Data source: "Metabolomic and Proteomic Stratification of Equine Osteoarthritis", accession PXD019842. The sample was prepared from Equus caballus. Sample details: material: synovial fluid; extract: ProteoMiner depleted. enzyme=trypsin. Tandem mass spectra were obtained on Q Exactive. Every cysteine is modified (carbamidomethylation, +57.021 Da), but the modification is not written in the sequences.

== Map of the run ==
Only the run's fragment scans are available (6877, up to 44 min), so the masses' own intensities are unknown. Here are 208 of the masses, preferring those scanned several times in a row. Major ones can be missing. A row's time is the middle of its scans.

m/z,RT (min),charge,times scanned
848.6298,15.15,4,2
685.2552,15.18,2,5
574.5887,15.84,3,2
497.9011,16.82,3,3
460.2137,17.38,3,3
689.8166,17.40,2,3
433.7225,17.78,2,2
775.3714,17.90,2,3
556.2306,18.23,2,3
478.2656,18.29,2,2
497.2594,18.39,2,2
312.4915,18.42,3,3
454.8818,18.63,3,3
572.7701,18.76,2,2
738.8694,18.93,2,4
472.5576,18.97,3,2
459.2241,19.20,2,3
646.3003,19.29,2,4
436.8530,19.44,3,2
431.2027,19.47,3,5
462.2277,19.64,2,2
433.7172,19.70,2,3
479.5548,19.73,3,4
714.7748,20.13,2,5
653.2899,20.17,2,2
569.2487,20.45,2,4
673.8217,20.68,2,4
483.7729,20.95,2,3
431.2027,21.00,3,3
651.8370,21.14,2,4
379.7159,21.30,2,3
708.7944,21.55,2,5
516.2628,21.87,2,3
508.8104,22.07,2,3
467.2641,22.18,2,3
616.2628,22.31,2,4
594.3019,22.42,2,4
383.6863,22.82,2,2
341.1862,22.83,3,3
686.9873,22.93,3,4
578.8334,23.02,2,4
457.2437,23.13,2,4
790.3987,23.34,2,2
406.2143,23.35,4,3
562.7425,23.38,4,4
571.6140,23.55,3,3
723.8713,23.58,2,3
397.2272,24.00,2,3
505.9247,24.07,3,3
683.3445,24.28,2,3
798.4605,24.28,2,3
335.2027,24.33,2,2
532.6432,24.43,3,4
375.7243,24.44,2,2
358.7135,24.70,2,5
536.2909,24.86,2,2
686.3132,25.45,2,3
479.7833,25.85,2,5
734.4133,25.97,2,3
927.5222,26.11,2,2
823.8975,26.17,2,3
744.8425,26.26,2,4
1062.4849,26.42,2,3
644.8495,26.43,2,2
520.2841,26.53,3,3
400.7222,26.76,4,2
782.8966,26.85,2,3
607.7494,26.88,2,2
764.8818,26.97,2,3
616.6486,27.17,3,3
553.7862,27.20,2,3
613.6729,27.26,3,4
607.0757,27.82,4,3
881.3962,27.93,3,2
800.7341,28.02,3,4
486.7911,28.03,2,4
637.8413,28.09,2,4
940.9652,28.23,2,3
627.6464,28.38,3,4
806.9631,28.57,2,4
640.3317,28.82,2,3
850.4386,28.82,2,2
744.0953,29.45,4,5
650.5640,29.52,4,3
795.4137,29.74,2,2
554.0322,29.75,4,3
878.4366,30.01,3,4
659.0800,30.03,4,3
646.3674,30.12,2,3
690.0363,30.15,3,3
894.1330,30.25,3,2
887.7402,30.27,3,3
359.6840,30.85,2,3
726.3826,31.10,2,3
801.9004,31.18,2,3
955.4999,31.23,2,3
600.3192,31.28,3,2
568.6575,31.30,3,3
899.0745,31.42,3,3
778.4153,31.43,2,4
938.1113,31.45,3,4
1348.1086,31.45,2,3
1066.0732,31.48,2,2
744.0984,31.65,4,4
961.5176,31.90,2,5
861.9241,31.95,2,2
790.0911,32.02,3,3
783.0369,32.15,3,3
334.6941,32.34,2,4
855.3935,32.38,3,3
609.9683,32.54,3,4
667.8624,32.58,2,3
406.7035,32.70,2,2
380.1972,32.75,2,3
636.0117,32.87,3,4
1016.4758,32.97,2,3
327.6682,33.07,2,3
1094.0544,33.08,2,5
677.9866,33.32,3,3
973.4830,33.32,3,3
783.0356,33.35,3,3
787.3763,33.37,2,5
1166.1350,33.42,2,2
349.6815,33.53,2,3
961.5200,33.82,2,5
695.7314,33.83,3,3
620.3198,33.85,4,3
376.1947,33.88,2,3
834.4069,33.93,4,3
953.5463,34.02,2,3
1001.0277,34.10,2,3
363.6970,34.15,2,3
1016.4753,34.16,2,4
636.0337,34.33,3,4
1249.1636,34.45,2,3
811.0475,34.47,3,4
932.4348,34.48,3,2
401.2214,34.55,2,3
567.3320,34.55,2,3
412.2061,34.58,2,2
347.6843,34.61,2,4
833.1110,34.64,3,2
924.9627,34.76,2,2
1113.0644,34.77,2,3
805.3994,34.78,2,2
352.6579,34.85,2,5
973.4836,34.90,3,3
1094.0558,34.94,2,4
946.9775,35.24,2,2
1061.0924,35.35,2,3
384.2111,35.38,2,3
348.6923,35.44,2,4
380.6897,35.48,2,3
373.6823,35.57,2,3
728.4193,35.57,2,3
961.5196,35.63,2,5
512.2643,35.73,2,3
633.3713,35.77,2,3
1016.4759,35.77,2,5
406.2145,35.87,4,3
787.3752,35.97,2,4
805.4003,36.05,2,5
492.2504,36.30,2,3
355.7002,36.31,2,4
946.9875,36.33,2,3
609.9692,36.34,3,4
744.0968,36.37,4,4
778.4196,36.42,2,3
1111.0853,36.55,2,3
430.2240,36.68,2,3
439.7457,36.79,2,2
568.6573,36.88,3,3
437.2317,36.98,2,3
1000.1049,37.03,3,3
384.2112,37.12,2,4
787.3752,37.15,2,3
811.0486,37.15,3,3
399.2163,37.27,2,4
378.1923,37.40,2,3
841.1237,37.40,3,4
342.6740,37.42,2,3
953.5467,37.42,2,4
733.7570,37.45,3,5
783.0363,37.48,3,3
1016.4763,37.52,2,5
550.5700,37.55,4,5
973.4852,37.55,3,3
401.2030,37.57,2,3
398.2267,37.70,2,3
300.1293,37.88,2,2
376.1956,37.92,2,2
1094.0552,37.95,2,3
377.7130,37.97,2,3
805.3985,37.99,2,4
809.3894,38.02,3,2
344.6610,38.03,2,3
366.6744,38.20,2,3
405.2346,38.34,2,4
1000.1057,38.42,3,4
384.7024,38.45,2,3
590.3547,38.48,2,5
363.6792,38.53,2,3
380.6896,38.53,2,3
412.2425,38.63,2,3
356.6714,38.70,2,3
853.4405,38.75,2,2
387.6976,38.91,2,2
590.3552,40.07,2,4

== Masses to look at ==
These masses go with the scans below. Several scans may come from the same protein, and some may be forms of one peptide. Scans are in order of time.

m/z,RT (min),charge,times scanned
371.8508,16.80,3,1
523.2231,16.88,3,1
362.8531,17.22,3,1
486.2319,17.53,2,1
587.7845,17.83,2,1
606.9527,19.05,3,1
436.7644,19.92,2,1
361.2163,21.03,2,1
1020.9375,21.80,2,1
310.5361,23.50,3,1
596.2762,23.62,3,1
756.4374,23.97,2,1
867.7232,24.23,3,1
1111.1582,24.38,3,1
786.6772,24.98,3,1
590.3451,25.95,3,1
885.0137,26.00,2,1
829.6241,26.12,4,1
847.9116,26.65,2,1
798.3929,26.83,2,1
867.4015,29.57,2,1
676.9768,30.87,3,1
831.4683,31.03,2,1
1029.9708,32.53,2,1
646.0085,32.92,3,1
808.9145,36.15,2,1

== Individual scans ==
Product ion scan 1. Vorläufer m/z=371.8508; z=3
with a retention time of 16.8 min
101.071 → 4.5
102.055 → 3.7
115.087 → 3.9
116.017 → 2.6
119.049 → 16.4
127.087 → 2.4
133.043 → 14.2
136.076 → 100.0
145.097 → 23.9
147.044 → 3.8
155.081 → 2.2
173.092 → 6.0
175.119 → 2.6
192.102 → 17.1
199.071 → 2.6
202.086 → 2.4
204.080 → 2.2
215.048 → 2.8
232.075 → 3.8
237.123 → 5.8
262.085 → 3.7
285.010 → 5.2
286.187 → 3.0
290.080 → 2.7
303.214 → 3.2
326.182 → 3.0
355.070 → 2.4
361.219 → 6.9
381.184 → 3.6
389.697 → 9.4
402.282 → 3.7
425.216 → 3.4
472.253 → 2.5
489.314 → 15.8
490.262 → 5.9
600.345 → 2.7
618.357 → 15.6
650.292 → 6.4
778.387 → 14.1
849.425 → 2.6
Leading candidate: YTACESVRK [99%]
Source protein: Prothrombin (F2, F7BFJ1)
Annotation: 102.055 = immonium E; 133.043 = immonium C(cam); 136.076 = immonium Y; 145.097 = internal-TA-CO; 155.081 = internal-TA-H2O; 173.092 = internal-TA; 204.080 = internal-AC-CO; 232.075 = internal-AC; 237.123 = a2; 262.085 = internal-CE-CO; 286.187 = y2-NH3; 290.080 = internal-CE; 303.214 = y2; 381.184 = y6-NH3++; 389.697 = y6++; 402.282 = y3; 425.216 = y7++; 472.253 = internal-ESVR; 489.314 = y4; 600.345 = y5-H2O; 618.357 = y5; 778.387 = y6; 849.425 = y7

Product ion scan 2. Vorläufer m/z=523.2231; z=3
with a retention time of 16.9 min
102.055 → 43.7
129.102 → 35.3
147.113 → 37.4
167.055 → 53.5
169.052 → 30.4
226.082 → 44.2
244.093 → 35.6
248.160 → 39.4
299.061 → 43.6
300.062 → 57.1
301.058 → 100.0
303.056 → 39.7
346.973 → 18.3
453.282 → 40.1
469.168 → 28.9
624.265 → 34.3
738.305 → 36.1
Leading candidate: ENNEELTNSCETK [90%]
Source protein: Thiol proteinase inhibitor (KNG1, A0A5F5PUE2)
Annotation: 102.055 = a1; 129.102 = y1-H2O; 147.113 = y1; 226.082 = b2-H2O; 244.093 = b2; 248.160 = y2; 469.168 = b4-H2O; 624.265 = y5; 738.305 = y6

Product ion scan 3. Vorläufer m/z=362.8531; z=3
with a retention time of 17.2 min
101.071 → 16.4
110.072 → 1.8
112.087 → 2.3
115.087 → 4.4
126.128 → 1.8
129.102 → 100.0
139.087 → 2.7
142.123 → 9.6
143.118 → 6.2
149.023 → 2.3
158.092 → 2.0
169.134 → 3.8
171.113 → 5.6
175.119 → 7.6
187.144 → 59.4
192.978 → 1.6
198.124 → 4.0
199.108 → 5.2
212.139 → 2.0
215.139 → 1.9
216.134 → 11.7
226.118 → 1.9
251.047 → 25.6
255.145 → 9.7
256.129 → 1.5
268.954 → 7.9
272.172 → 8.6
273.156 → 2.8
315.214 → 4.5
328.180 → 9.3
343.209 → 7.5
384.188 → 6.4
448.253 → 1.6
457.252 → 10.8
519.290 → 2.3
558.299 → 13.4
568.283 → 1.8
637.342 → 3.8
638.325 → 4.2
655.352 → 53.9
Leading candidate: [Acetyl]-MPLSALCPR [65%] or another sequence or form [35%]
Source protein: Testis expressed 9 (TEX9, A0A9L0R5K0), if the peptide is right
Annotation: 112.087 = immonium R-NH3; 158.092 = y1-NH3; 175.119 = y1; 255.145 = y2-NH3; 272.172 = y2; 384.188 = b3; 448.253 = y8-H2O++; 457.252 = y8++; 637.342 = b6-H2O; 655.352 = b6

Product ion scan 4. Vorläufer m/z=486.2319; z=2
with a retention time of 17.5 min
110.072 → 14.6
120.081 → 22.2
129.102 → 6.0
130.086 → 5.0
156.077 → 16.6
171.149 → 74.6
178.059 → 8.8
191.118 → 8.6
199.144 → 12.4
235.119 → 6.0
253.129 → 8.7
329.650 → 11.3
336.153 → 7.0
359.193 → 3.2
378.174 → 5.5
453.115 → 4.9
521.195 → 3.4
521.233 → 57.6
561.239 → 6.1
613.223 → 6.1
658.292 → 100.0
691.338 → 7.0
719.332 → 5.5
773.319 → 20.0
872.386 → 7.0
Leading candidate: no reliable match

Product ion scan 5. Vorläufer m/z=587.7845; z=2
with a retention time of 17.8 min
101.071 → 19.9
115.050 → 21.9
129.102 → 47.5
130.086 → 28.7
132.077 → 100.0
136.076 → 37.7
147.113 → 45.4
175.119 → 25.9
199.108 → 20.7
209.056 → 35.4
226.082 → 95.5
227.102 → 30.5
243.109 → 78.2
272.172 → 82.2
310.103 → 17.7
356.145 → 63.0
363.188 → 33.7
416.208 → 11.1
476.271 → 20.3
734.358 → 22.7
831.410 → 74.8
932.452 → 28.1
Leading candidate: NQTPEELSEK [99%]
Source protein: Indoleamine 2,3-dioxygenase 1 (IDO1, F6WI76)
Annotation: 101.071 = immonium Q; 129.102 = y1-H2O; 130.086 = y1-NH3; 147.113 = y1; 199.108 = internal-TP; 226.082 = b2-NH3; 227.102 = internal-PE; 243.109 = b2; 356.145 = internal-PEE; 363.188 = y3; 416.208 = y7++; 476.271 = y4; 734.358 = y6; 831.410 = y7; 932.452 = y8

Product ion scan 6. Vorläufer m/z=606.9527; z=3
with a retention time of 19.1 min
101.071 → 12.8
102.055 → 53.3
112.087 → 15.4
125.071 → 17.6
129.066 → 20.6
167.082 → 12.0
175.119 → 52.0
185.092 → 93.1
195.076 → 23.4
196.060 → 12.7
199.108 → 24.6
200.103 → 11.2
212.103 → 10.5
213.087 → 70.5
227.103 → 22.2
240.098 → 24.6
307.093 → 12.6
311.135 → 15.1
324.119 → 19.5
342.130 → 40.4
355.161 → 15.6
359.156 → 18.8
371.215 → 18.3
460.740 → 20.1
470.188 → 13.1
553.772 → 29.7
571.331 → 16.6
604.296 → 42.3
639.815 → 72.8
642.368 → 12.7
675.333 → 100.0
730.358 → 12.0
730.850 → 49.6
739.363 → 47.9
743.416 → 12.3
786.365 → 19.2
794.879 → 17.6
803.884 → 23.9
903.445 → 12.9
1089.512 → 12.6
Leading candidate: DPEQAATGECTATVGRR [99%]
Source protein: Thiol proteinase inhibitor (KNG1, A0A5F5PUE2)
Annotation: 101.071 = immonium Q; 102.055 = immonium E; 112.087 = immonium R-NH3; 175.119 = y1; 185.092 = a2; 195.076 = b2-H2O; 199.108 = internal-PE-CO; 200.103 = internal-QA; 213.087 = b2; 227.103 = internal-PE; 324.119 = b3-H2O; 342.130 = b3; 355.161 = internal-PEQ; 359.156 = internal-ATGE; 371.215 = y3-NH3; 460.740 = y8++; 470.188 = b4; 553.772 = y10++; 571.331 = y5-NH3; 604.296 = y11++; 639.815 = y12++; 642.368 = y6-NH3; 675.333 = y13++; 730.358 = y14-H2O++; 730.850 = y14-NH3++; 739.363 = y14++; 743.416 = y7-NH3; 794.879 = y15-H2O++; 803.884 = y15++; 903.445 = y8-NH3; 1089.512 = y10-NH3

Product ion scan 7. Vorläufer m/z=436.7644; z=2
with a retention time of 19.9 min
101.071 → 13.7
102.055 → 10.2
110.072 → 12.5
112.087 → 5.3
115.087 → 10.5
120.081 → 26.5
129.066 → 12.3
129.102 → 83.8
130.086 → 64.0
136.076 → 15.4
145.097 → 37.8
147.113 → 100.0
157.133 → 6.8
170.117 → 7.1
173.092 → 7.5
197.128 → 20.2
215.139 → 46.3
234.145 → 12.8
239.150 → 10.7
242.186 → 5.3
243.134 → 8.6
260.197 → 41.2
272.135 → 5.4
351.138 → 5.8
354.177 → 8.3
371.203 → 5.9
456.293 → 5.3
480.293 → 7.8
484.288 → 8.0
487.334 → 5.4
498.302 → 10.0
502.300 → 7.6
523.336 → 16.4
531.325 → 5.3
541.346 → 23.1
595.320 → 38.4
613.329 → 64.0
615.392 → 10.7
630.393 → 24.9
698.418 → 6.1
Leading candidate: EIVRDIK [80%] or another sequence or form [20%]
Source protein: Actin, cytoplasmic 1 (ACTB, P60708), if the peptide is right
Annotation: 102.055 = a1; 112.087 = immonium R-NH3; 129.102 = y1-H2O; 130.086 = y1-NH3; 147.113 = y1; 215.139 = a2; 242.186 = y2-H2O; 243.134 = b2; 260.197 = y2; 272.135 = internal-RD; 371.203 = internal-VRD; 480.293 = b4-H2O; 484.288 = internal-IVRD; 498.302 = b4; 531.325 = y4; 595.320 = b5-H2O; 613.329 = b5; 630.393 = y5

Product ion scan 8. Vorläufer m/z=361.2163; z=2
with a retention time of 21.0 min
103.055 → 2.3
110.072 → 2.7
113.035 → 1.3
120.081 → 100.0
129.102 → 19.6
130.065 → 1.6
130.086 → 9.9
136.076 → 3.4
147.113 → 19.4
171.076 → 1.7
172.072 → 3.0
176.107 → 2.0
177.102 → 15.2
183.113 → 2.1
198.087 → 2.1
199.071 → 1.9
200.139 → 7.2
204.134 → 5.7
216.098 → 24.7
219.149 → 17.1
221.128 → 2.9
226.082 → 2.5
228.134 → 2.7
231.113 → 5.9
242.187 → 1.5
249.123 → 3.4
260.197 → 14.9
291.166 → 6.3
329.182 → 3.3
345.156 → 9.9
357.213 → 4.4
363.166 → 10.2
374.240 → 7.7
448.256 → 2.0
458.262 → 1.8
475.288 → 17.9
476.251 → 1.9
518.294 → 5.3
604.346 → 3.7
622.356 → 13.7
Leading candidate: no peptide assigned

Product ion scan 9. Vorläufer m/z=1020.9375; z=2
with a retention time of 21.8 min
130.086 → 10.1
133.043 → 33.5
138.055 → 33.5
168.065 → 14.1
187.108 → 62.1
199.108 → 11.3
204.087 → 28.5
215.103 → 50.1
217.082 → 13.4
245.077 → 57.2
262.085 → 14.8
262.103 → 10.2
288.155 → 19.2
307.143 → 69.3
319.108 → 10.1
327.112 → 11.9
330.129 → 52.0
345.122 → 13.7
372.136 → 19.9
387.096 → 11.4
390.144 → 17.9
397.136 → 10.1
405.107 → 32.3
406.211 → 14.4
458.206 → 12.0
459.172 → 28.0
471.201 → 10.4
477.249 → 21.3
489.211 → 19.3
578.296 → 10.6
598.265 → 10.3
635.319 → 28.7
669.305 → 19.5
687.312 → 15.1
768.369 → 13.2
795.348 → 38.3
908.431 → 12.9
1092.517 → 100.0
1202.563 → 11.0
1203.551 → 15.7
Leading candidate: DVDECTTQPSICGTAVCK [99%]
Source protein: Vitamin K-dependent protein S (PROS1, A0A3Q2HAN3)
Annotation: 130.086 = y1-NH3; 133.043 = immonium C(cam); 187.108 = a2; 215.103 = b2; 217.082 = internal-DE-CO; 245.077 = internal-DE; 262.085 = internal-CT; 307.143 = y2; 319.108 = internal-CGT; 330.129 = b3; 387.096 = internal-DEC-H2O; 390.144 = internal-CGTA; 405.107 = internal-DEC; 406.211 = y3; 458.206 = internal-PSIC; 459.172 = b4; 477.249 = y4; 578.296 = y5; 635.319 = y6; 795.348 = y7; 908.431 = y8; 1092.517 = y10; 1202.563 = y11-H2O; 1203.551 = y11-NH3

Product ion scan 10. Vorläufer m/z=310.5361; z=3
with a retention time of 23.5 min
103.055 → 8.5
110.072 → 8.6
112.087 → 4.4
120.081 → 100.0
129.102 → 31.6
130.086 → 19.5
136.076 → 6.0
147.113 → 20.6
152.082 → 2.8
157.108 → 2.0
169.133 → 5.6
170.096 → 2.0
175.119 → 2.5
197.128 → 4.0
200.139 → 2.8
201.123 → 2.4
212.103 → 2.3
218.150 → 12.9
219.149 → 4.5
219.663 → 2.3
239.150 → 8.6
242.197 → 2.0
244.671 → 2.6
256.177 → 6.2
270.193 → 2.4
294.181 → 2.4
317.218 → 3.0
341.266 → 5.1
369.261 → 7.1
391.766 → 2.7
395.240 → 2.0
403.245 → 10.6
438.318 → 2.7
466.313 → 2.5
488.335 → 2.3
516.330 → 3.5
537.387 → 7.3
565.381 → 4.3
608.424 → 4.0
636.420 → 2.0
Leading candidate: FVRLPVAK [99%]
Source protein: Complement C1r subcomponent (C1R, F6Z5L1)
Annotation: 112.087 = immonium R-NH3; 120.081 = immonium F; 129.102 = y1-H2O; 130.086 = y1-NH3; 147.113 = y1; 169.133 = internal-PV-CO; 197.128 = internal-PV; 200.139 = y2-H2O; 201.123 = y2-NH3; 218.150 = y2; 219.149 = a2; 242.197 = internal-RL-CO; 256.177 = internal-VR; 270.193 = internal-RL; 317.218 = y3; 369.261 = internal-VRL; 391.766 = y7++; 403.245 = b3; 466.313 = internal-VRLP; 488.335 = a4; 516.330 = b4

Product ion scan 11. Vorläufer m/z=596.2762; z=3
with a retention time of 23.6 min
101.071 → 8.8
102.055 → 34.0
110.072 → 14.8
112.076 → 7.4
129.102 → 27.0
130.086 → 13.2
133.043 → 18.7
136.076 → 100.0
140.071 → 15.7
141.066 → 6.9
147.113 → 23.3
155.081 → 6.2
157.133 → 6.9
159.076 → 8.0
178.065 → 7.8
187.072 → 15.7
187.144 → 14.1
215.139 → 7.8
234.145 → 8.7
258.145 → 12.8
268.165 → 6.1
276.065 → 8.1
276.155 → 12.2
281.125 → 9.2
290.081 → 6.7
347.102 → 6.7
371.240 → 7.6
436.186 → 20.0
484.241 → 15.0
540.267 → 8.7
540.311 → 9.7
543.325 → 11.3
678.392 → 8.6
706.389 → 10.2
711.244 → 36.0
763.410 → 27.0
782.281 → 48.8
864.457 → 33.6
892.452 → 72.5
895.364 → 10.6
Leading candidate: TLRATYGELADCCEK [99%]
Source protein: Albumin (ALB, P35747)
Annotation: 102.055 = immonium E; 129.102 = y1-H2O; 130.086 = y1-NH3; 133.043 = immonium C(cam); 136.076 = immonium Y; 147.113 = y1; 159.076 = internal-GE-CO; 187.072 = internal-GE; 187.144 = a2; 215.139 = b2; 258.145 = y2-H2O; 276.065 = internal-DC; 276.155 = y2; 290.081 = internal-CE; 347.102 = internal-ADC; 371.240 = b3; 436.186 = y3; 543.325 = b5; 678.392 = a6; 706.389 = b6; 711.244 = y5; 763.410 = b7; 782.281 = y6; 864.457 = a8; 892.452 = b8; 895.364 = y7

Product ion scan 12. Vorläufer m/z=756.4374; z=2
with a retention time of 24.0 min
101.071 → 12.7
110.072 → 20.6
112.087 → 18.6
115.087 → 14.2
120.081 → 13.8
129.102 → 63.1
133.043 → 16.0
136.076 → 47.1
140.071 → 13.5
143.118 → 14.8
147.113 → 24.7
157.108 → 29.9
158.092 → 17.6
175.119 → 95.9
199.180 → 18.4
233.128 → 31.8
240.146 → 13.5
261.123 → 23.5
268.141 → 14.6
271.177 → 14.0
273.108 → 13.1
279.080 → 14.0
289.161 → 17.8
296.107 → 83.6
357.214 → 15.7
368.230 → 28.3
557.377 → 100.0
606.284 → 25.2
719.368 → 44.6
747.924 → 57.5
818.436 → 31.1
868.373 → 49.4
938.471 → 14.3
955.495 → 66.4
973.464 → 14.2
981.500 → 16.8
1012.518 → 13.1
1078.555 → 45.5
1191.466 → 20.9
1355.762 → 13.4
Leading candidate: RQAVNTAVDGVIIR [90%]
Source protein: Inter-alpha-trypsin inhibitor heavy chain H1 (ITIH1, A0A9L0S1S1)
Annotation: 101.071 = immonium Q; 112.087 = immonium R-NH3; 157.108 = y1-H2O; 158.092 = y1-NH3; 175.119 = y1; 268.141 = b2-NH3; 271.177 = y2-NH3; 557.377 = y5; 747.924 = precursor-NH3++; 938.471 = b9-NH3; 955.495 = b9; 1012.518 = b10; 1355.762 = y13

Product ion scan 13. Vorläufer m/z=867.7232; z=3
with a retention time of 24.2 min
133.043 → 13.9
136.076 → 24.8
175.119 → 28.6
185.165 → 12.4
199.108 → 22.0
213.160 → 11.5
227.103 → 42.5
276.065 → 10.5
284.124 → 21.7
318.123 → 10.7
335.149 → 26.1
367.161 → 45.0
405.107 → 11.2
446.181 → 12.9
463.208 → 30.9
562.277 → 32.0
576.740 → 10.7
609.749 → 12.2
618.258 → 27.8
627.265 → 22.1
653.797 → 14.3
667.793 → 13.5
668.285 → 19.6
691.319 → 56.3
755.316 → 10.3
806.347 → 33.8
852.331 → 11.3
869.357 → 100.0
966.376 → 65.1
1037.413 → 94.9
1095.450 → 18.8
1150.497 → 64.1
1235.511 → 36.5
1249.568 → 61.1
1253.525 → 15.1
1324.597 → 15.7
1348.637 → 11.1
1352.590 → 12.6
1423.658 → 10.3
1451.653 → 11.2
Leading candidate: SRCTYSNPEGTVVLACDEVQCR [99%]
Source protein: Carboxypeptidase N subunit 2 (CPN2, A0A9L0SFU2)
Annotation: 133.043 = immonium C(cam); 136.076 = immonium Y; 175.119 = y1; 185.165 = internal-VL-CO; 199.108 = internal-PE-CO; 213.160 = internal-VL; 227.103 = internal-PE; 276.065 = internal-CD; 284.124 = internal-PEG; 318.123 = y2-NH3; 335.149 = y2; 405.107 = internal-CDE; 446.181 = y3-NH3; 463.208 = y3; 562.277 = y4; 576.740 = b10++; 618.258 = b11-H2O++; 627.265 = b11++; 667.793 = b12-H2O++; 668.285 = b5; 691.319 = y5; 755.316 = b6; 806.347 = y6; 852.331 = b7-NH3; 869.357 = b7; 966.376 = y7; 1037.413 = y8; 1095.450 = b9; 1150.497 = y9; 1235.511 = b11-H2O; 1249.568 = y10; 1253.525 = b11; 1324.597 = a12; 1348.637 = y11; 1352.590 = b12; 1423.658 = a13; 1451.653 = b13

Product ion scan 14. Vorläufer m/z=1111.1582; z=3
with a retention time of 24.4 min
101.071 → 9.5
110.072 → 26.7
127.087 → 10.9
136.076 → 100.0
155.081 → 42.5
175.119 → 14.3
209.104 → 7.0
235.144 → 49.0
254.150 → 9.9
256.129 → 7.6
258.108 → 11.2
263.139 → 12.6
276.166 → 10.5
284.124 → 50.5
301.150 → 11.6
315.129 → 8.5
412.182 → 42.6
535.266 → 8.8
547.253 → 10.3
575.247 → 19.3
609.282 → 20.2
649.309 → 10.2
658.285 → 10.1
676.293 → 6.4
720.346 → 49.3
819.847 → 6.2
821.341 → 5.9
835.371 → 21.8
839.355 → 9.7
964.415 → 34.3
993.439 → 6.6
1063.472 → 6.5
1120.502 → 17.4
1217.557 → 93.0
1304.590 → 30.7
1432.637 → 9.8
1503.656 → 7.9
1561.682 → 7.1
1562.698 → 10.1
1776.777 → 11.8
Leading candidate: VYPGEQYTYVM[Oxidation]HASQEQSPGVEDANCVTR [95%]
Source protein: Ceruloplasmin (CP, F6PQ46)
Annotation: 101.071 = immonium Q; 110.072 = immonium H; 127.087 = internal-PG-CO; 136.076 = immonium Y; 155.081 = internal-PG; 175.119 = y1; 209.104 = internal-HA; 235.144 = a2; 254.150 = internal-PGV; 258.108 = internal-EQ; 263.139 = b2; 276.166 = y2; 284.124 = internal-PGE; 315.129 = internal-GEQ; 412.182 = internal-PGEQ; 535.266 = y4; 575.247 = internal-PGEQY; 609.282 = y11++; 649.309 = y5; 676.293 = internal-PGEQYT; 720.346 = y6; 835.371 = y7; 964.415 = y8; 1120.502 = y10; 1217.557 = y11; 1304.590 = y12; 1432.637 = y13; 1561.682 = y14; 1562.698 = y14 isotope; 1776.777 = y16

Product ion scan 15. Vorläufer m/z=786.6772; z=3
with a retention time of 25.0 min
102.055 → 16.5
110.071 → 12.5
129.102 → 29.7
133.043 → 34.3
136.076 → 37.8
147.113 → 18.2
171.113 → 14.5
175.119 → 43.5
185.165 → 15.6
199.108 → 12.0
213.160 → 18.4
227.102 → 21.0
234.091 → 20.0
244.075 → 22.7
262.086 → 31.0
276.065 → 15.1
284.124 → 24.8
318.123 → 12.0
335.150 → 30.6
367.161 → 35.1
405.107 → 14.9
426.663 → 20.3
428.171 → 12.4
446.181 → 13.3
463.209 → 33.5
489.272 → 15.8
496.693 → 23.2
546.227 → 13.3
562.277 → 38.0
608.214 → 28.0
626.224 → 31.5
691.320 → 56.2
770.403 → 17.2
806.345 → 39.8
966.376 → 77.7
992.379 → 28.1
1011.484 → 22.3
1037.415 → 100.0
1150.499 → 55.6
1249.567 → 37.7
Against scan 13, this peptide measures about 243.14 Da lighter. The peaks in common include that scan's y3, y4, y5, y6, y7, y8, y9 and y10. Shifted by that mass: that scan's b7 to 626.224 (b5 here).
Leading candidate: CTYSNPEGTVVLACDEVQCR [99%]
Source protein: Carboxypeptidase N subunit 2 (CPN2, A0A9L0SFU2)
Annotation: 102.055 = immonium E; 133.043 = a1; 136.076 = immonium Y; 175.119 = y1; 185.165 = internal-VL-CO; 199.108 = internal-PE-CO; 213.160 = internal-VL; 227.102 = internal-PE; 234.091 = a2; 244.075 = b2-H2O; 262.086 = b2; 276.065 = internal-CD; 284.124 = internal-PEG; 318.123 = y2-NH3; 335.150 = y2; 405.107 = internal-CDE; 446.181 = y3-NH3; 463.209 = y3; 562.277 = y4; 608.214 = b5-H2O; 626.224 = b5; 691.320 = y5; 806.345 = y6; 966.376 = y7; 992.379 = b9-H2O; 1037.415 = y8; 1150.499 = y9; 1249.567 = y10

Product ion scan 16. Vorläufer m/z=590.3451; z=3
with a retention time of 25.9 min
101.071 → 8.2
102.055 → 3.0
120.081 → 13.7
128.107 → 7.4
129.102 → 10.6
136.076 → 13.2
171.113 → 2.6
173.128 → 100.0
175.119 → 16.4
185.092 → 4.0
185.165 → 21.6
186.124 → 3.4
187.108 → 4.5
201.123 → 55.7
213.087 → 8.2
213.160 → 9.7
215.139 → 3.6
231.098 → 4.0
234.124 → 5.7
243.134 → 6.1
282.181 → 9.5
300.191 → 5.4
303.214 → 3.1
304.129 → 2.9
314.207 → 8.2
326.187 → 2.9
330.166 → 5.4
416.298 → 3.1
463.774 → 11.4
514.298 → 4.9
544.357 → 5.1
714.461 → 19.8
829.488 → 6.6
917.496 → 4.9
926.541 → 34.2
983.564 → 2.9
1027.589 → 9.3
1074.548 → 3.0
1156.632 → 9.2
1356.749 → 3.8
Leading candidate: TVIVSIETPDGIQIKR [99%]
Source protein: Complement C3 (C3, A0A9L0RG95)
Annotation: 101.071 = immonium Q; 102.055 = immonium E; 171.113 = internal-GI; 173.128 = a2; 175.119 = y1; 185.092 = internal-PD-CO; 185.165 = internal-VI-CO; 187.108 = internal-VS; 201.123 = b2; 213.087 = internal-PD; 213.160 = internal-VI; 215.139 = internal-IE-CO; 231.098 = internal-ET; 243.134 = internal-IE; 282.181 = internal-IVS-H2O; 300.191 = internal-IVS; 303.214 = y2; 314.207 = b3; 330.166 = internal-SIE; 416.298 = y3; 463.774 = y8++; 514.298 = y9++; 544.357 = y4; 714.461 = y6; 829.488 = y7; 926.541 = y8; 1027.589 = y9; 1156.632 = y10; 1356.749 = y12

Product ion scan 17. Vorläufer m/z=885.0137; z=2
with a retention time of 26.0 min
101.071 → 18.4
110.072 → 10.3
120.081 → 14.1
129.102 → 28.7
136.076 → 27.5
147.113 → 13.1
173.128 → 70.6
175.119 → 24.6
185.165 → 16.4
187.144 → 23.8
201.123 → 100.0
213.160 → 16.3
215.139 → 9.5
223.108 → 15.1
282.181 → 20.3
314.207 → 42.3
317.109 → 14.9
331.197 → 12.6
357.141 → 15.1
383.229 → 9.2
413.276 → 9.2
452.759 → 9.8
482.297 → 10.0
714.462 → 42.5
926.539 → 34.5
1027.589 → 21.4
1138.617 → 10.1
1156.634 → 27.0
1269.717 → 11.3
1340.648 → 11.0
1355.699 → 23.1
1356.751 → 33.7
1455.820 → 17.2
The same neutral mass as scan 16, at another charge and at about the same time. Recurring here: scan 16's b2, b3, y1, y6, y8, y9, y10 and y12.
Leading candidate: TVIVSIETPDGIQIKR [99%]
Source protein: Complement C3 (C3, A0A9L0RG95)
Annotation: 101.071 = immonium Q; 173.128 = a2; 175.119 = y1; 185.165 = internal-VI-CO; 201.123 = b2; 213.160 = internal-VI; 314.207 = b3; 413.276 = b4; 482.297 = b5-H2O; 714.462 = y6; 926.539 = y8; 1027.589 = y9; 1138.617 = y10-H2O; 1156.634 = y10; 1269.717 = y11; 1356.751 = y12; 1455.820 = y13

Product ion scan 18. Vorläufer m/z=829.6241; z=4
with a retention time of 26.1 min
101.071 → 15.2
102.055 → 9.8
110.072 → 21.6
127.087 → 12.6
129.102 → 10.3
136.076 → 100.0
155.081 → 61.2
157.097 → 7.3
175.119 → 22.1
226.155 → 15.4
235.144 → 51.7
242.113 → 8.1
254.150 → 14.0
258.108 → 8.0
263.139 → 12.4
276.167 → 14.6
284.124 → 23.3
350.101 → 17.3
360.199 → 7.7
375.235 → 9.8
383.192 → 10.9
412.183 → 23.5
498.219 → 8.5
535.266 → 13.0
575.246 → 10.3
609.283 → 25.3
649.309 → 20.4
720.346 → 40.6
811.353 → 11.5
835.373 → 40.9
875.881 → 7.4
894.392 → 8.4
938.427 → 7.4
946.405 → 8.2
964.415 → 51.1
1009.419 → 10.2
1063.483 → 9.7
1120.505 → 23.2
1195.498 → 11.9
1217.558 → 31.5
Relative to scan 14, the neutral mass is about 15.99 Da lighter. Shared peaks include scan 14's y4, y5, y6, y7, y8, y10, y11 and y11++.
Leading candidate: VYPGEQYTYVMHASQEQSPGVEDANCVTR [99%]
Source protein: Ceruloplasmin (CP, F6PQ46)
Annotation: 101.071 = immonium Q; 102.055 = immonium E; 110.072 = immonium H; 127.087 = internal-PG-CO; 129.102 = internal-GV-CO; 136.076 = immonium Y; 155.081 = internal-PG; 157.097 = internal-GV; 175.119 = y1; 235.144 = a2; 242.113 = internal-SPG; 254.150 = internal-PGV; 258.108 = internal-EQ; 263.139 = b2; 276.167 = y2; 284.124 = internal-PGE; 375.235 = y3; 383.192 = internal-PGVE; 412.183 = internal-PGEQ; 498.219 = internal-PGVED; 535.266 = y4; 575.246 = internal-PGEQY; 609.283 = y11++; 649.309 = y5; 720.346 = y6; 835.373 = y7; 938.427 = b8; 946.405 = y8-H2O; 964.415 = y8; 1063.483 = y9; 1120.505 = y10; 1217.558 = y11

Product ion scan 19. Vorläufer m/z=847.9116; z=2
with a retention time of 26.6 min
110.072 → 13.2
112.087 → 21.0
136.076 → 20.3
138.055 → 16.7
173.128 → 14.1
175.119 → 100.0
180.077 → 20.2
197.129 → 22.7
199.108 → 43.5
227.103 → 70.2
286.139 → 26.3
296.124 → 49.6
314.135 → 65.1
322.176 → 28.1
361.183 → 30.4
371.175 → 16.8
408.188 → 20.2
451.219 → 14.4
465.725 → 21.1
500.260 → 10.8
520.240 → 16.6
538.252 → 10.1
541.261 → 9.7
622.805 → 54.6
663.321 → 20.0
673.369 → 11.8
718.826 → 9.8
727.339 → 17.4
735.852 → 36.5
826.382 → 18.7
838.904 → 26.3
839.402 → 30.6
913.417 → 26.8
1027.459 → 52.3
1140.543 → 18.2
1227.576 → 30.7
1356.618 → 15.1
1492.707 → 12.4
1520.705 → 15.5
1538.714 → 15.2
Leading candidate: [Gln->pyro-Glu]-QLPESLNSYYRGER [99%]
Source protein: Ceruloplasmin (CP, F6PQ46)
Annotation: 112.087 = immonium R-NH3; 136.076 = immonium Y; 175.119 = y1; 197.129 = a2; 199.108 = internal-PE-CO; 227.103 = internal-PE; 296.124 = internal-PES-H2O; 314.135 = internal-PES; 322.176 = b3; 361.183 = y3; 451.219 = b4; 465.725 = y7++; 500.260 = y4-NH3; 520.240 = b5-H2O; 538.252 = b5; 541.261 = internal-PESLN; 622.805 = y10++; 663.321 = y5-NH3; 727.339 = y12-NH3++; 735.852 = y12++; 826.382 = y6-NH3; 838.904 = precursor-H2O++; 839.402 = precursor-NH3++; 913.417 = y7-NH3; 1027.459 = y8-NH3; 1140.543 = y9-NH3; 1227.576 = y10-NH3; 1356.618 = y11-NH3; 1492.707 = a13; 1520.705 = b13

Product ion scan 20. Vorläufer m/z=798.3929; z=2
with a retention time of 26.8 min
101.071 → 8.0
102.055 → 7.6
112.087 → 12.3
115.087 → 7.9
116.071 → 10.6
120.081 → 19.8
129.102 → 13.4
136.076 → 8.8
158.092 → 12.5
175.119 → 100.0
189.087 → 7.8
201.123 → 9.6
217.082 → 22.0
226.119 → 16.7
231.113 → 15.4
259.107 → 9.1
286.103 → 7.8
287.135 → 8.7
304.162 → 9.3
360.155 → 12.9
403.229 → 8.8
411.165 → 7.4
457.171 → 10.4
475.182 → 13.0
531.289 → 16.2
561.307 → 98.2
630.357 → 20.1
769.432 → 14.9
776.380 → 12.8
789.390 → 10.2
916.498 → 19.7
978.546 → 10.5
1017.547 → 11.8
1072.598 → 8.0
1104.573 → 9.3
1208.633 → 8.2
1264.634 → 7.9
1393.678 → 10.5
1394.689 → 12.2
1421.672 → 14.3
Leading candidate: [Gln->pyro-Glu]-QFTDSTFRVQVER [99%]
Source protein: Ceruloplasmin (CP, F6PQ46)
Annotation: 101.071 = immonium Q; 102.055 = immonium E; 112.087 = immonium R-NH3; 120.081 = immonium F; 158.092 = y1-NH3; 175.119 = y1; 189.087 = internal-ST; 217.082 = internal-TD; 231.113 = a2; 259.107 = b2; 287.135 = y2-NH3; 304.162 = y2; 360.155 = b3; 403.229 = y3; 457.171 = b4-H2O; 475.182 = b4; 531.289 = y4; 561.307 = y9++; 630.357 = y5; 769.432 = y6-NH3; 789.390 = precursor-H2O++; 916.498 = y7-NH3; 1017.547 = y8-NH3; 1104.573 = y9-NH3; 1393.678 = a12; 1394.689 = a12 isotope; 1421.672 = b12

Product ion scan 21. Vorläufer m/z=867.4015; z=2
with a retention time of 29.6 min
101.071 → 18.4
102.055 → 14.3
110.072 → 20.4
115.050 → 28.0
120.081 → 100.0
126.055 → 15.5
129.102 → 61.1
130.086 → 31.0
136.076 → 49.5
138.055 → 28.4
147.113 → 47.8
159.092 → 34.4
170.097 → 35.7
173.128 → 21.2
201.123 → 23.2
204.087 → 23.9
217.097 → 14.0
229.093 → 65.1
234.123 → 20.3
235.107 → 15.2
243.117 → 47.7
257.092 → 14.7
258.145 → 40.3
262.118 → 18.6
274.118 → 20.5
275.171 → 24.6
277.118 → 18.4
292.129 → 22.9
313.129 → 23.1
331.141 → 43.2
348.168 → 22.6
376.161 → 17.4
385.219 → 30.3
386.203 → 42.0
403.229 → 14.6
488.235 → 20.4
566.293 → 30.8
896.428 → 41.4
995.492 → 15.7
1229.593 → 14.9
Leading candidate: GGNFESFVGSWYQQK [99%]
Source protein: Immmunoglobulin lambda light chain variable region (IGL, A0A0A1E3V9)
Annotation: 101.071 = immonium Q; 102.055 = immonium E; 115.050 = b2; 120.081 = immonium F; 129.102 = y1-H2O; 130.086 = y1-NH3; 136.076 = immonium Y; 147.113 = y1; 159.092 = immonium W; 217.097 = internal-SF-H2O; 229.093 = b3; 234.123 = internal-NF-CO; 235.107 = internal-SF; 258.145 = y2-NH3; 262.118 = internal-NF; 274.118 = internal-SW; 275.171 = y2; 277.118 = internal-FE; 292.129 = internal-YQ; 313.129 = internal-GSW-H2O; 331.141 = internal-GSW; 348.168 = a4; 376.161 = b4; 385.219 = y3-H2O; 386.203 = y3-NH3; 403.229 = y3; 566.293 = y4; 896.428 = y7; 995.492 = y8; 1229.593 = y10

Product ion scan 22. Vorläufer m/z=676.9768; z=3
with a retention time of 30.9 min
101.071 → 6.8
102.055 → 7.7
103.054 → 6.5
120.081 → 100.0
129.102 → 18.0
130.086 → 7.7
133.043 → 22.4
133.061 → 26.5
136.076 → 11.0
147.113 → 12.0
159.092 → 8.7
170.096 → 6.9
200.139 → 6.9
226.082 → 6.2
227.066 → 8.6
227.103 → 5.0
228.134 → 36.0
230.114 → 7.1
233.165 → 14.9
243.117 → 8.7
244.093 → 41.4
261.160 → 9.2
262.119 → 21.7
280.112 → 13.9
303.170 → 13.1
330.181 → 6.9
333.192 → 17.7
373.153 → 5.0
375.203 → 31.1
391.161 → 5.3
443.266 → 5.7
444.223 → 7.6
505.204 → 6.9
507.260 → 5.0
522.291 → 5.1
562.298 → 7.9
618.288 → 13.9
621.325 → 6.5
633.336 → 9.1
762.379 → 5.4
Leading candidate: DQFNLVCFNEEATQWK [99%]
Source protein: Inter-alpha-trypsin inhibitor heavy chain 4 (ITIH4, A0A3Q2H3F6)
Annotation: 101.071 = immonium Q; 102.055 = immonium E; 120.081 = immonium F; 129.102 = y1-H2O; 130.086 = y1-NH3; 133.043 = immonium C(cam); 147.113 = y1; 159.092 = immonium W; 200.139 = internal-NL-CO; 226.082 = b2-H2O; 227.066 = b2-NH3; 228.134 = internal-NL; 230.114 = internal-TQ; 244.093 = b2; 262.119 = internal-FN; 333.192 = y2; 373.153 = b3-H2O; 375.203 = internal-FNL; 391.161 = b3; 444.223 = y3-NH3; 505.204 = b4; 562.298 = y4; 618.288 = b5; 633.336 = y5; 762.379 = y6

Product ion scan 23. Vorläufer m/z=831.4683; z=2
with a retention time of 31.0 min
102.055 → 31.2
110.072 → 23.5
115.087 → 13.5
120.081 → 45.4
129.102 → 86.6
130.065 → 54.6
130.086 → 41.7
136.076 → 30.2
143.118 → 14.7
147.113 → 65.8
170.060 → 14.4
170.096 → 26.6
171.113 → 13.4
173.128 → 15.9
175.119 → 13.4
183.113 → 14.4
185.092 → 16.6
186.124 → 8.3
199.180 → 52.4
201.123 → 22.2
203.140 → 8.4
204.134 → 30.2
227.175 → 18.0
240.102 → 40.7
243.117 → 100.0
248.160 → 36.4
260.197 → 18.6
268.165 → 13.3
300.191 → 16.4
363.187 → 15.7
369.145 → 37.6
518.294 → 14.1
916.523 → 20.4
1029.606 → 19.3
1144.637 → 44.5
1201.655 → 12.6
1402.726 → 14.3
Leading candidate: LGSLRELFLDGNSIK [99%]
Source protein: Carboxypeptidase N subunit 2 (CPN2, A0A9L0SFU2)
Annotation: 102.055 = immonium E; 120.081 = immonium F; 129.102 = y1-H2O; 130.086 = y1-NH3; 143.118 = a2; 147.113 = y1; 171.113 = b2; 260.197 = y2; 518.294 = y5; 916.523 = b8; 1029.606 = b9; 1144.637 = b10; 1201.655 = b11; 1402.726 = b13

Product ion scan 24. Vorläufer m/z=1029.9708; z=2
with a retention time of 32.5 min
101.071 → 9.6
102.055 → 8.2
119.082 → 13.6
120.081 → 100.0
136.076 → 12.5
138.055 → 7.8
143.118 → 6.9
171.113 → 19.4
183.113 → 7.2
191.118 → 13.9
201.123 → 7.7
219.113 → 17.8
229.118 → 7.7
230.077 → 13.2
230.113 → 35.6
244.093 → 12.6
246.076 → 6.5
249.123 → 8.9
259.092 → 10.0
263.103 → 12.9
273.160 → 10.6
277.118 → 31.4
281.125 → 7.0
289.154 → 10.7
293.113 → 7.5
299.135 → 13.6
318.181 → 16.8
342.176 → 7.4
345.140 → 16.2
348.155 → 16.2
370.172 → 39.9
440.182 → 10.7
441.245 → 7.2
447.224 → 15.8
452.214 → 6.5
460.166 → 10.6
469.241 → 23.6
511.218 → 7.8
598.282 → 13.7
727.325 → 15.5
Leading candidate: VAFEYPSNAVEEVTQDNF [40%] or another sequence or form [60%]
Source protein: Inter-alpha-trypsin inhibitor heavy chain 4 (ITIH4, A0A3Q2H3F6), if the peptide is right
Annotation: 101.071 = immonium Q; 102.055 = immonium E; 120.081 = immonium F; 136.076 = immonium Y; 143.118 = a2; 171.113 = b2; 263.103 = y2-NH3; 281.125 = internal-PSN-H2O; 299.135 = internal-PSN; 318.181 = b3; 345.140 = internal-TQD; 348.155 = internal-AFE; 370.172 = internal-PSNA; 440.182 = internal-FEY; 447.224 = b4; 469.241 = internal-PSNAV; 511.218 = internal-AFEY; 598.282 = internal-PSNAVE

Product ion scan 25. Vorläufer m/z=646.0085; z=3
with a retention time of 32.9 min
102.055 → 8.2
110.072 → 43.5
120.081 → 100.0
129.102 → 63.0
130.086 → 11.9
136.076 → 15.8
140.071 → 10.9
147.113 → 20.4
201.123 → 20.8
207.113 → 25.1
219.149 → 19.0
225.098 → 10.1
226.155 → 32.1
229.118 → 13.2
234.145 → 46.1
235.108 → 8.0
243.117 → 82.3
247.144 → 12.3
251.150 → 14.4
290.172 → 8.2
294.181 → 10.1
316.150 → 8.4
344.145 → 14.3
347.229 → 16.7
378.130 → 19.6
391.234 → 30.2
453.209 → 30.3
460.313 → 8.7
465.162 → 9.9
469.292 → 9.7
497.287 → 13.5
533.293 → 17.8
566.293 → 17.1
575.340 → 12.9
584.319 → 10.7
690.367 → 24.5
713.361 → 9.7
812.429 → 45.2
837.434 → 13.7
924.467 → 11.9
Leading candidate: VFLHSLDISSFDDLISK [99%]
Source protein: BPI fold containing family A member 2 (BPIFA2, F7DU87)
Annotation: 110.072 = immonium H; 120.081 = immonium F; 129.102 = y1-H2O; 130.086 = y1-NH3; 147.113 = y1; 201.123 = internal-SL; 207.113 = internal-SF-CO; 219.149 = a2; 225.098 = internal-HS; 229.118 = internal-LD; 234.145 = y2; 235.108 = internal-SF; 247.144 = b2; 251.150 = internal-LH; 316.150 = internal-SLD; 344.145 = internal-DDL; 347.229 = y3; 378.130 = internal-FDD; 453.209 = internal-HSLD; 460.313 = y4; 465.162 = internal-SFDD; 469.292 = a4; 497.287 = b4; 575.340 = y5; 584.319 = b5; 690.367 = y6; 812.429 = b7; 837.434 = y7; 924.467 = y8

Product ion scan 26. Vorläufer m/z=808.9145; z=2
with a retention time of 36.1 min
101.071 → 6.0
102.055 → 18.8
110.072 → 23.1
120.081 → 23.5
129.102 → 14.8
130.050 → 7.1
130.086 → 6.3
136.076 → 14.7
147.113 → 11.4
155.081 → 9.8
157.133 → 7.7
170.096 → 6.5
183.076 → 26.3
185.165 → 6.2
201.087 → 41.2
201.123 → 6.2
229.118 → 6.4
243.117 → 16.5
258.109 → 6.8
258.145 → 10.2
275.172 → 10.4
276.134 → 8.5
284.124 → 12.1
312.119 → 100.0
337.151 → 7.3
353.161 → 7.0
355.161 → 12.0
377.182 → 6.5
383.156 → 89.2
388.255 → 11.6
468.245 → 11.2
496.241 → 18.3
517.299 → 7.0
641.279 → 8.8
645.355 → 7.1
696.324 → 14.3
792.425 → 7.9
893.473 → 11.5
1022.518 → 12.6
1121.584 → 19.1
Leading candidate: [Gln->pyro-Glu]-QAEAIVETFQELQK [99%]
Source protein: Apolipoprotein B (APOB, A0A3Q2HRX3)
Annotation: 101.071 = immonium Q; 102.055 = immonium E; 120.081 = immonium F; 129.102 = y1-H2O; 130.086 = y1-NH3; 147.113 = y1; 155.081 = a2; 183.076 = b2; 201.087 = internal-AE; 201.123 = internal-VE-CO; 229.118 = internal-VE; 258.109 = internal-QE; 258.145 = y2-NH3; 275.172 = y2; 276.134 = internal-FQ; 284.124 = a3; 312.119 = b3; 355.161 = a4; 377.182 = internal-TFQ; 383.156 = b4; 388.255 = y3; 468.245 = a5; 496.241 = b5; 517.299 = y4; 645.355 = y5; 792.425 = y6; 893.473 = y7; 1022.518 = y8; 1121.584 = y9

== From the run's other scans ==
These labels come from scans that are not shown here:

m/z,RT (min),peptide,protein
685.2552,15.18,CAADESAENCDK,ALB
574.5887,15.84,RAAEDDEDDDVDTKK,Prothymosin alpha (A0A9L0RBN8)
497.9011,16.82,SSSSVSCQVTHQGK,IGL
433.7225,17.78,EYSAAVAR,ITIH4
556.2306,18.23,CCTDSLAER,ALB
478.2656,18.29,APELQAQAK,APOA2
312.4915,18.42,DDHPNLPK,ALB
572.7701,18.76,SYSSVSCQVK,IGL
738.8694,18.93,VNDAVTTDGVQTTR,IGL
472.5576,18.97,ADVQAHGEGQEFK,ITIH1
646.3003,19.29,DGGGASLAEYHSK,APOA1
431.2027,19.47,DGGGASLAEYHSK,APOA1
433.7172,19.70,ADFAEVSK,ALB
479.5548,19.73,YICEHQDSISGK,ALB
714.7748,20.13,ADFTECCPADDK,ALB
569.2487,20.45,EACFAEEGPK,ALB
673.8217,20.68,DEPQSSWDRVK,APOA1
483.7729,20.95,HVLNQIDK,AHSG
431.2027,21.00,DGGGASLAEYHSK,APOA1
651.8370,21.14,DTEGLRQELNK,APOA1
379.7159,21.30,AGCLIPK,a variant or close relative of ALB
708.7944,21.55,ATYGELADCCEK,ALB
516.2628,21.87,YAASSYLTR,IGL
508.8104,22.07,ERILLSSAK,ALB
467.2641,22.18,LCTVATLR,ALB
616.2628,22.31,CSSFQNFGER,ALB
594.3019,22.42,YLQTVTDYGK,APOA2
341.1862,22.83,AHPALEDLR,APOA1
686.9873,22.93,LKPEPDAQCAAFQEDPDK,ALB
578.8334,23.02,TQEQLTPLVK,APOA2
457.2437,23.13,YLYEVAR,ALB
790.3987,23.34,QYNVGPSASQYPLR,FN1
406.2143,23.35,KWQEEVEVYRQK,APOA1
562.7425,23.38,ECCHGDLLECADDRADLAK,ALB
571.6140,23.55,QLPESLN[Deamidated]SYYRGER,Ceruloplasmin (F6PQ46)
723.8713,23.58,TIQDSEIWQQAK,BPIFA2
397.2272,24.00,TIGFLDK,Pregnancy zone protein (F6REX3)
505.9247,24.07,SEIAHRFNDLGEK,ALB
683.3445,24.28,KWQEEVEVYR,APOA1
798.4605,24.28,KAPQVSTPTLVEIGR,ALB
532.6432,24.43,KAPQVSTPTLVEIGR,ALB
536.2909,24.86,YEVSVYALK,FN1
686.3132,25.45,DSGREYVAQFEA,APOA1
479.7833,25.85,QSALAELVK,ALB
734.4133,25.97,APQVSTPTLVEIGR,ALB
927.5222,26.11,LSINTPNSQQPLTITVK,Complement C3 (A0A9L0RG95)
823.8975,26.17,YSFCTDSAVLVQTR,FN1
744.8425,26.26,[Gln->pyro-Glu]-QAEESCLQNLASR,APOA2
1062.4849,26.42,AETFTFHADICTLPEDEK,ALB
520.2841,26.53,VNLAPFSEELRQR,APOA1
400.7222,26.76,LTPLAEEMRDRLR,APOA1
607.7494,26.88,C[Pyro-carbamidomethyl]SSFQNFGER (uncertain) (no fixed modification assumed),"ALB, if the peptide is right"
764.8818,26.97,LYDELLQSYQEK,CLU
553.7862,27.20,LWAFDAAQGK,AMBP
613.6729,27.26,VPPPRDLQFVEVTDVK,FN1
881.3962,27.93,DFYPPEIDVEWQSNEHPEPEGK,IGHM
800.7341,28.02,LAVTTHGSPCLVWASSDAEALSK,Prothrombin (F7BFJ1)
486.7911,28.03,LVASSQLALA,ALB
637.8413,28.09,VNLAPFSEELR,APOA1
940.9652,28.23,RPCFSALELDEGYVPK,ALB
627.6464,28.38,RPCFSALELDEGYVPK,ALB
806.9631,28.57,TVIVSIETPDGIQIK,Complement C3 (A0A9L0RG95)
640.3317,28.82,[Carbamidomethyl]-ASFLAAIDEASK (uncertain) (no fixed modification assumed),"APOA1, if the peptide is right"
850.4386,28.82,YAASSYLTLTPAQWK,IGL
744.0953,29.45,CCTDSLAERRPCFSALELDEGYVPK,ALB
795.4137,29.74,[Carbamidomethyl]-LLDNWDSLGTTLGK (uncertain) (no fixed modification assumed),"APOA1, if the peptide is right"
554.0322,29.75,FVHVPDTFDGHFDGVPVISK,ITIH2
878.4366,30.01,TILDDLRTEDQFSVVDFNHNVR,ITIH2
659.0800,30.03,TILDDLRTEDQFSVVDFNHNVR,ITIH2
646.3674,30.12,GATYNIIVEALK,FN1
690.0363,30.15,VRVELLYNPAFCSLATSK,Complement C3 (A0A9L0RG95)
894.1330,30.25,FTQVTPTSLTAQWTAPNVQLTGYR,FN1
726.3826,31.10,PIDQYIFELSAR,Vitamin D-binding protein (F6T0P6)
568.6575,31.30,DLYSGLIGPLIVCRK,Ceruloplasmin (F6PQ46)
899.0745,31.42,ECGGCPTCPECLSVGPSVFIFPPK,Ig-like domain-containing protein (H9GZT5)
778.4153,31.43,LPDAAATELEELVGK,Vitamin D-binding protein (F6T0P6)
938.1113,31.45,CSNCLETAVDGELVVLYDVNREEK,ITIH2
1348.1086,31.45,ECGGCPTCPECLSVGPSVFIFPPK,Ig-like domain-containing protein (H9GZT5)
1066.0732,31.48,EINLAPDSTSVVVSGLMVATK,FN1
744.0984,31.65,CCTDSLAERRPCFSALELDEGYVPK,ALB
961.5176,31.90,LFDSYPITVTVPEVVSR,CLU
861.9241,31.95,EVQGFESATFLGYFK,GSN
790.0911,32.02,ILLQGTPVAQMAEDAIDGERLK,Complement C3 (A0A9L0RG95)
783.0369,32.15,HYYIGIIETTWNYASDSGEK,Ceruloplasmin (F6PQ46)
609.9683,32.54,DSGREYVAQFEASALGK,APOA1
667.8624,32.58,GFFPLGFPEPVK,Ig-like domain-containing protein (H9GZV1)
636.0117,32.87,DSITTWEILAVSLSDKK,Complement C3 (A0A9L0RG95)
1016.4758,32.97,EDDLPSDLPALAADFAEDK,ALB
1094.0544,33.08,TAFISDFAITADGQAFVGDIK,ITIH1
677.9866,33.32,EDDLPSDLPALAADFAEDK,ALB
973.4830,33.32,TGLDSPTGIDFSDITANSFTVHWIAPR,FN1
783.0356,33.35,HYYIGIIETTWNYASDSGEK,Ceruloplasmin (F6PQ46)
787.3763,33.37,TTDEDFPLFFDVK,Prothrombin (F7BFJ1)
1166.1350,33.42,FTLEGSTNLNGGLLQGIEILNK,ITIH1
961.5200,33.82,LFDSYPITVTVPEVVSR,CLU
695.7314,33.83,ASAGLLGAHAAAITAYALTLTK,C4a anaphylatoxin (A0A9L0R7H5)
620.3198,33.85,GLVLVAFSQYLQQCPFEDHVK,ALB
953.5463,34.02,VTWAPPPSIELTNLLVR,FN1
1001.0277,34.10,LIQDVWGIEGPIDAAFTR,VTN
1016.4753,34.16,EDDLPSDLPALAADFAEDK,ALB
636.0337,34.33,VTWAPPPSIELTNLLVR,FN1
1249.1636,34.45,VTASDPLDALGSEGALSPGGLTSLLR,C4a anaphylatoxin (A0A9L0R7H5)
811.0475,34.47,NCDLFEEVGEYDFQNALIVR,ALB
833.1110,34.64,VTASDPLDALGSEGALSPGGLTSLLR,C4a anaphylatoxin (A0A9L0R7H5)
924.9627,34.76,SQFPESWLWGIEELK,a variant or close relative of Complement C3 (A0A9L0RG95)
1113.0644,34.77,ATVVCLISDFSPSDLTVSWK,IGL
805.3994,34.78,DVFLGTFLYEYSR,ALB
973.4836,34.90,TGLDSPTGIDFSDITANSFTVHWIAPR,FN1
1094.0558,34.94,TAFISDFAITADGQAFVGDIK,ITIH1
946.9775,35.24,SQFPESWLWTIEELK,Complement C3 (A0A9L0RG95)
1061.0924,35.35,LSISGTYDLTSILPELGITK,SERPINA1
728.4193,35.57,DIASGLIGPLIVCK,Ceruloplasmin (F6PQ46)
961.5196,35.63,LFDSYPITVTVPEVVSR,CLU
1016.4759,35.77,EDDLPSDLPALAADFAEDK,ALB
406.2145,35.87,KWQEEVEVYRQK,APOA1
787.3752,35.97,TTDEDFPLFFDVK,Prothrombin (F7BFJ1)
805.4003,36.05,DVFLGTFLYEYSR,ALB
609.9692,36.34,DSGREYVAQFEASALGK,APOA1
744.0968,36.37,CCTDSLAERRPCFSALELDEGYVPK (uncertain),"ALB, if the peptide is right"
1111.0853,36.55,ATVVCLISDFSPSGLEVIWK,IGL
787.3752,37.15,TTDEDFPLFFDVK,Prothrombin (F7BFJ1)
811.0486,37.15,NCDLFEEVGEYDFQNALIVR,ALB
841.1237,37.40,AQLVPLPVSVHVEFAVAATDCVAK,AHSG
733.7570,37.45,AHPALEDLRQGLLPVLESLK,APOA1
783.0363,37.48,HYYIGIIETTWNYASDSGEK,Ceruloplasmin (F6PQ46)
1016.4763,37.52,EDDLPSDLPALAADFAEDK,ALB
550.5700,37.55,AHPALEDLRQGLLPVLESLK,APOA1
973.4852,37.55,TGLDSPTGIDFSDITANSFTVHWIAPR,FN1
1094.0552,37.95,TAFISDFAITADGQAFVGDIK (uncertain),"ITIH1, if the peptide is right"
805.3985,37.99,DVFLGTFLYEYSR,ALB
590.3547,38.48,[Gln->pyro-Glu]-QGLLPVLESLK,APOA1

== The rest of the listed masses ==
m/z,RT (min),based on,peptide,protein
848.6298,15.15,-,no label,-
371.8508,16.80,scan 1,YTACESVRK,Prothrombin (F7BFJ1)
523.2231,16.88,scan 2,ENNEELTNSCETK,KNG1
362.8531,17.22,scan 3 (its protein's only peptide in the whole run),[Acetyl]-MPLSALCPR (uncertain),"TEX9, if the peptide is right (rests on one peptide)"
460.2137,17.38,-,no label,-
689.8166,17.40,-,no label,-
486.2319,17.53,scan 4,no label,-
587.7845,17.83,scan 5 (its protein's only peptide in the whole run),NQTPEELSEK,IDO1 (rests on one peptide)
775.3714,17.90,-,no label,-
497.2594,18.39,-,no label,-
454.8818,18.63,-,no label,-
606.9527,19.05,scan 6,DPEQAATGECTATVGRR,KNG1
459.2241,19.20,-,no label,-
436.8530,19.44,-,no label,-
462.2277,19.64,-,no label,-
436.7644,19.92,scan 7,EIVRDIK (uncertain),"ACTB, if the peptide is right"
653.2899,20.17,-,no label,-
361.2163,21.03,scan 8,no label,-
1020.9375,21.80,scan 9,DVDECTTQPSICGTAVCK,PROS1
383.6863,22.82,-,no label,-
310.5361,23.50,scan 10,FVRLPVAK,C1R
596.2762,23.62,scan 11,TLRATYGELADCCEK,ALB
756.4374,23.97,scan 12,RQAVNTAVDGVIIR,ITIH1
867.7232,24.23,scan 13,SRCTYSNPEGTVVLACDEVQCR,CPN2
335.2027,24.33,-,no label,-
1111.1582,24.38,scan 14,VYPGEQYTYVM[Oxidation]HASQEQSPGVEDANCVTR,Ceruloplasmin (F6PQ46)
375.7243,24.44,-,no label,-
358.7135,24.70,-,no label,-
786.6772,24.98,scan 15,CTYSNPEGTVVLACDEVQCR,CPN2
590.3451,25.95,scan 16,TVIVSIETPDGIQIKR,Complement C3 (A0A9L0RG95)
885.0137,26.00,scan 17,TVIVSIETPDGIQIKR,Complement C3 (A0A9L0RG95)
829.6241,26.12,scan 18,VYPGEQYTYVMHASQEQSPGVEDANCVTR,Ceruloplasmin (F6PQ46)
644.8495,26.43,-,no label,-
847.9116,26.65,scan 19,[Gln->pyro-Glu]-QLPESLNSYYRGER,Ceruloplasmin (F6PQ46)
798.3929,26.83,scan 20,[Gln->pyro-Glu]-QFTDSTFRVQVER,Ceruloplasmin (F6PQ46)
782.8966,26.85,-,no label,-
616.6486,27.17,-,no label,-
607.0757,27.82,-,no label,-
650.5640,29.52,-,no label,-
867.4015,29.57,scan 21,GGNFESFVGSWYQQK,IGL
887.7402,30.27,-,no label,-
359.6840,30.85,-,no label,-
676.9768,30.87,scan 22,DQFNLVCFNEEATQWK,ITIH4
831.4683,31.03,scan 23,LGSLRELFLDGNSIK,CPN2
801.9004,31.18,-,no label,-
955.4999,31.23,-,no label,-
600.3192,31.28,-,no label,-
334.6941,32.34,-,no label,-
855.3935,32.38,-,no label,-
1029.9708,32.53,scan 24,VAFEYPSNAVEEVTQDNF (only a guess),"ITIH4, if the peptide is right"
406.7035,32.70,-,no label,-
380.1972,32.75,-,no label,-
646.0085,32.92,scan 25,VFLHSLDISSFDDLISK,BPIFA2
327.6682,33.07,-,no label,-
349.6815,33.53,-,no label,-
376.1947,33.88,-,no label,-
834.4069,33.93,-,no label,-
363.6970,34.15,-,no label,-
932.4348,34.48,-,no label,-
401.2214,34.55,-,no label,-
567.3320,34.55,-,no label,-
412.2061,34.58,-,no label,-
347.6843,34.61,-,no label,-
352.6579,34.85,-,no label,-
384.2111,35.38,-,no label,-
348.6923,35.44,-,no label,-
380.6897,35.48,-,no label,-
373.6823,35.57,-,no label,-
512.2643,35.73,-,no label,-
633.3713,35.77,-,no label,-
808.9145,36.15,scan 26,[Gln->pyro-Glu]-QAEAIVETFQELQK,APOB
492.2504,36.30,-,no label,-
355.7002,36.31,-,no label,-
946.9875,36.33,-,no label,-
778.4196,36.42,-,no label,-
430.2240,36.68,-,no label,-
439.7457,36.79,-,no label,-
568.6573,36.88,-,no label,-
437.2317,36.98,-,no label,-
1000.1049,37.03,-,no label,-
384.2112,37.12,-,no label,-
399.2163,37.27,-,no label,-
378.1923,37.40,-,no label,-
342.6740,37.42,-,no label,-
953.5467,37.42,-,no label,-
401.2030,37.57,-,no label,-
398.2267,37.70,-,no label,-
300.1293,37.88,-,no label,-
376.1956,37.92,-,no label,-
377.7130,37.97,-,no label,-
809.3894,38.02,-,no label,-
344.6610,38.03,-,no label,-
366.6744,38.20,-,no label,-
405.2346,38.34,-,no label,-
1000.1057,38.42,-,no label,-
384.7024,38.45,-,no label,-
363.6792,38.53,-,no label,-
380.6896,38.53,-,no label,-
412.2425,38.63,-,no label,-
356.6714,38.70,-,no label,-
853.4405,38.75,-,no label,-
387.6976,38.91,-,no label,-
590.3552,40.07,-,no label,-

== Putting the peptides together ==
- Scans 2 and 6: 2 peptides of Thiol proteinase inhibitor (KNG1, A0A5F5PUE2). These scans cover residues 97-113 and 333-345 of its 653 residues.
- Scans 13, 15 and 23: 3 peptides of Carboxypeptidase N subunit 2 (CPN2, A0A9L0SFU2). These scans cover residues 259-273 and 522-543 of its 590 residues.
- Scans 14, 18, 19 and 20: 3 peptides of Ceruloplasmin (CP, F6PQ46). These scans cover residues 148-176, 719-732 and 786-798 of its 1066 residues.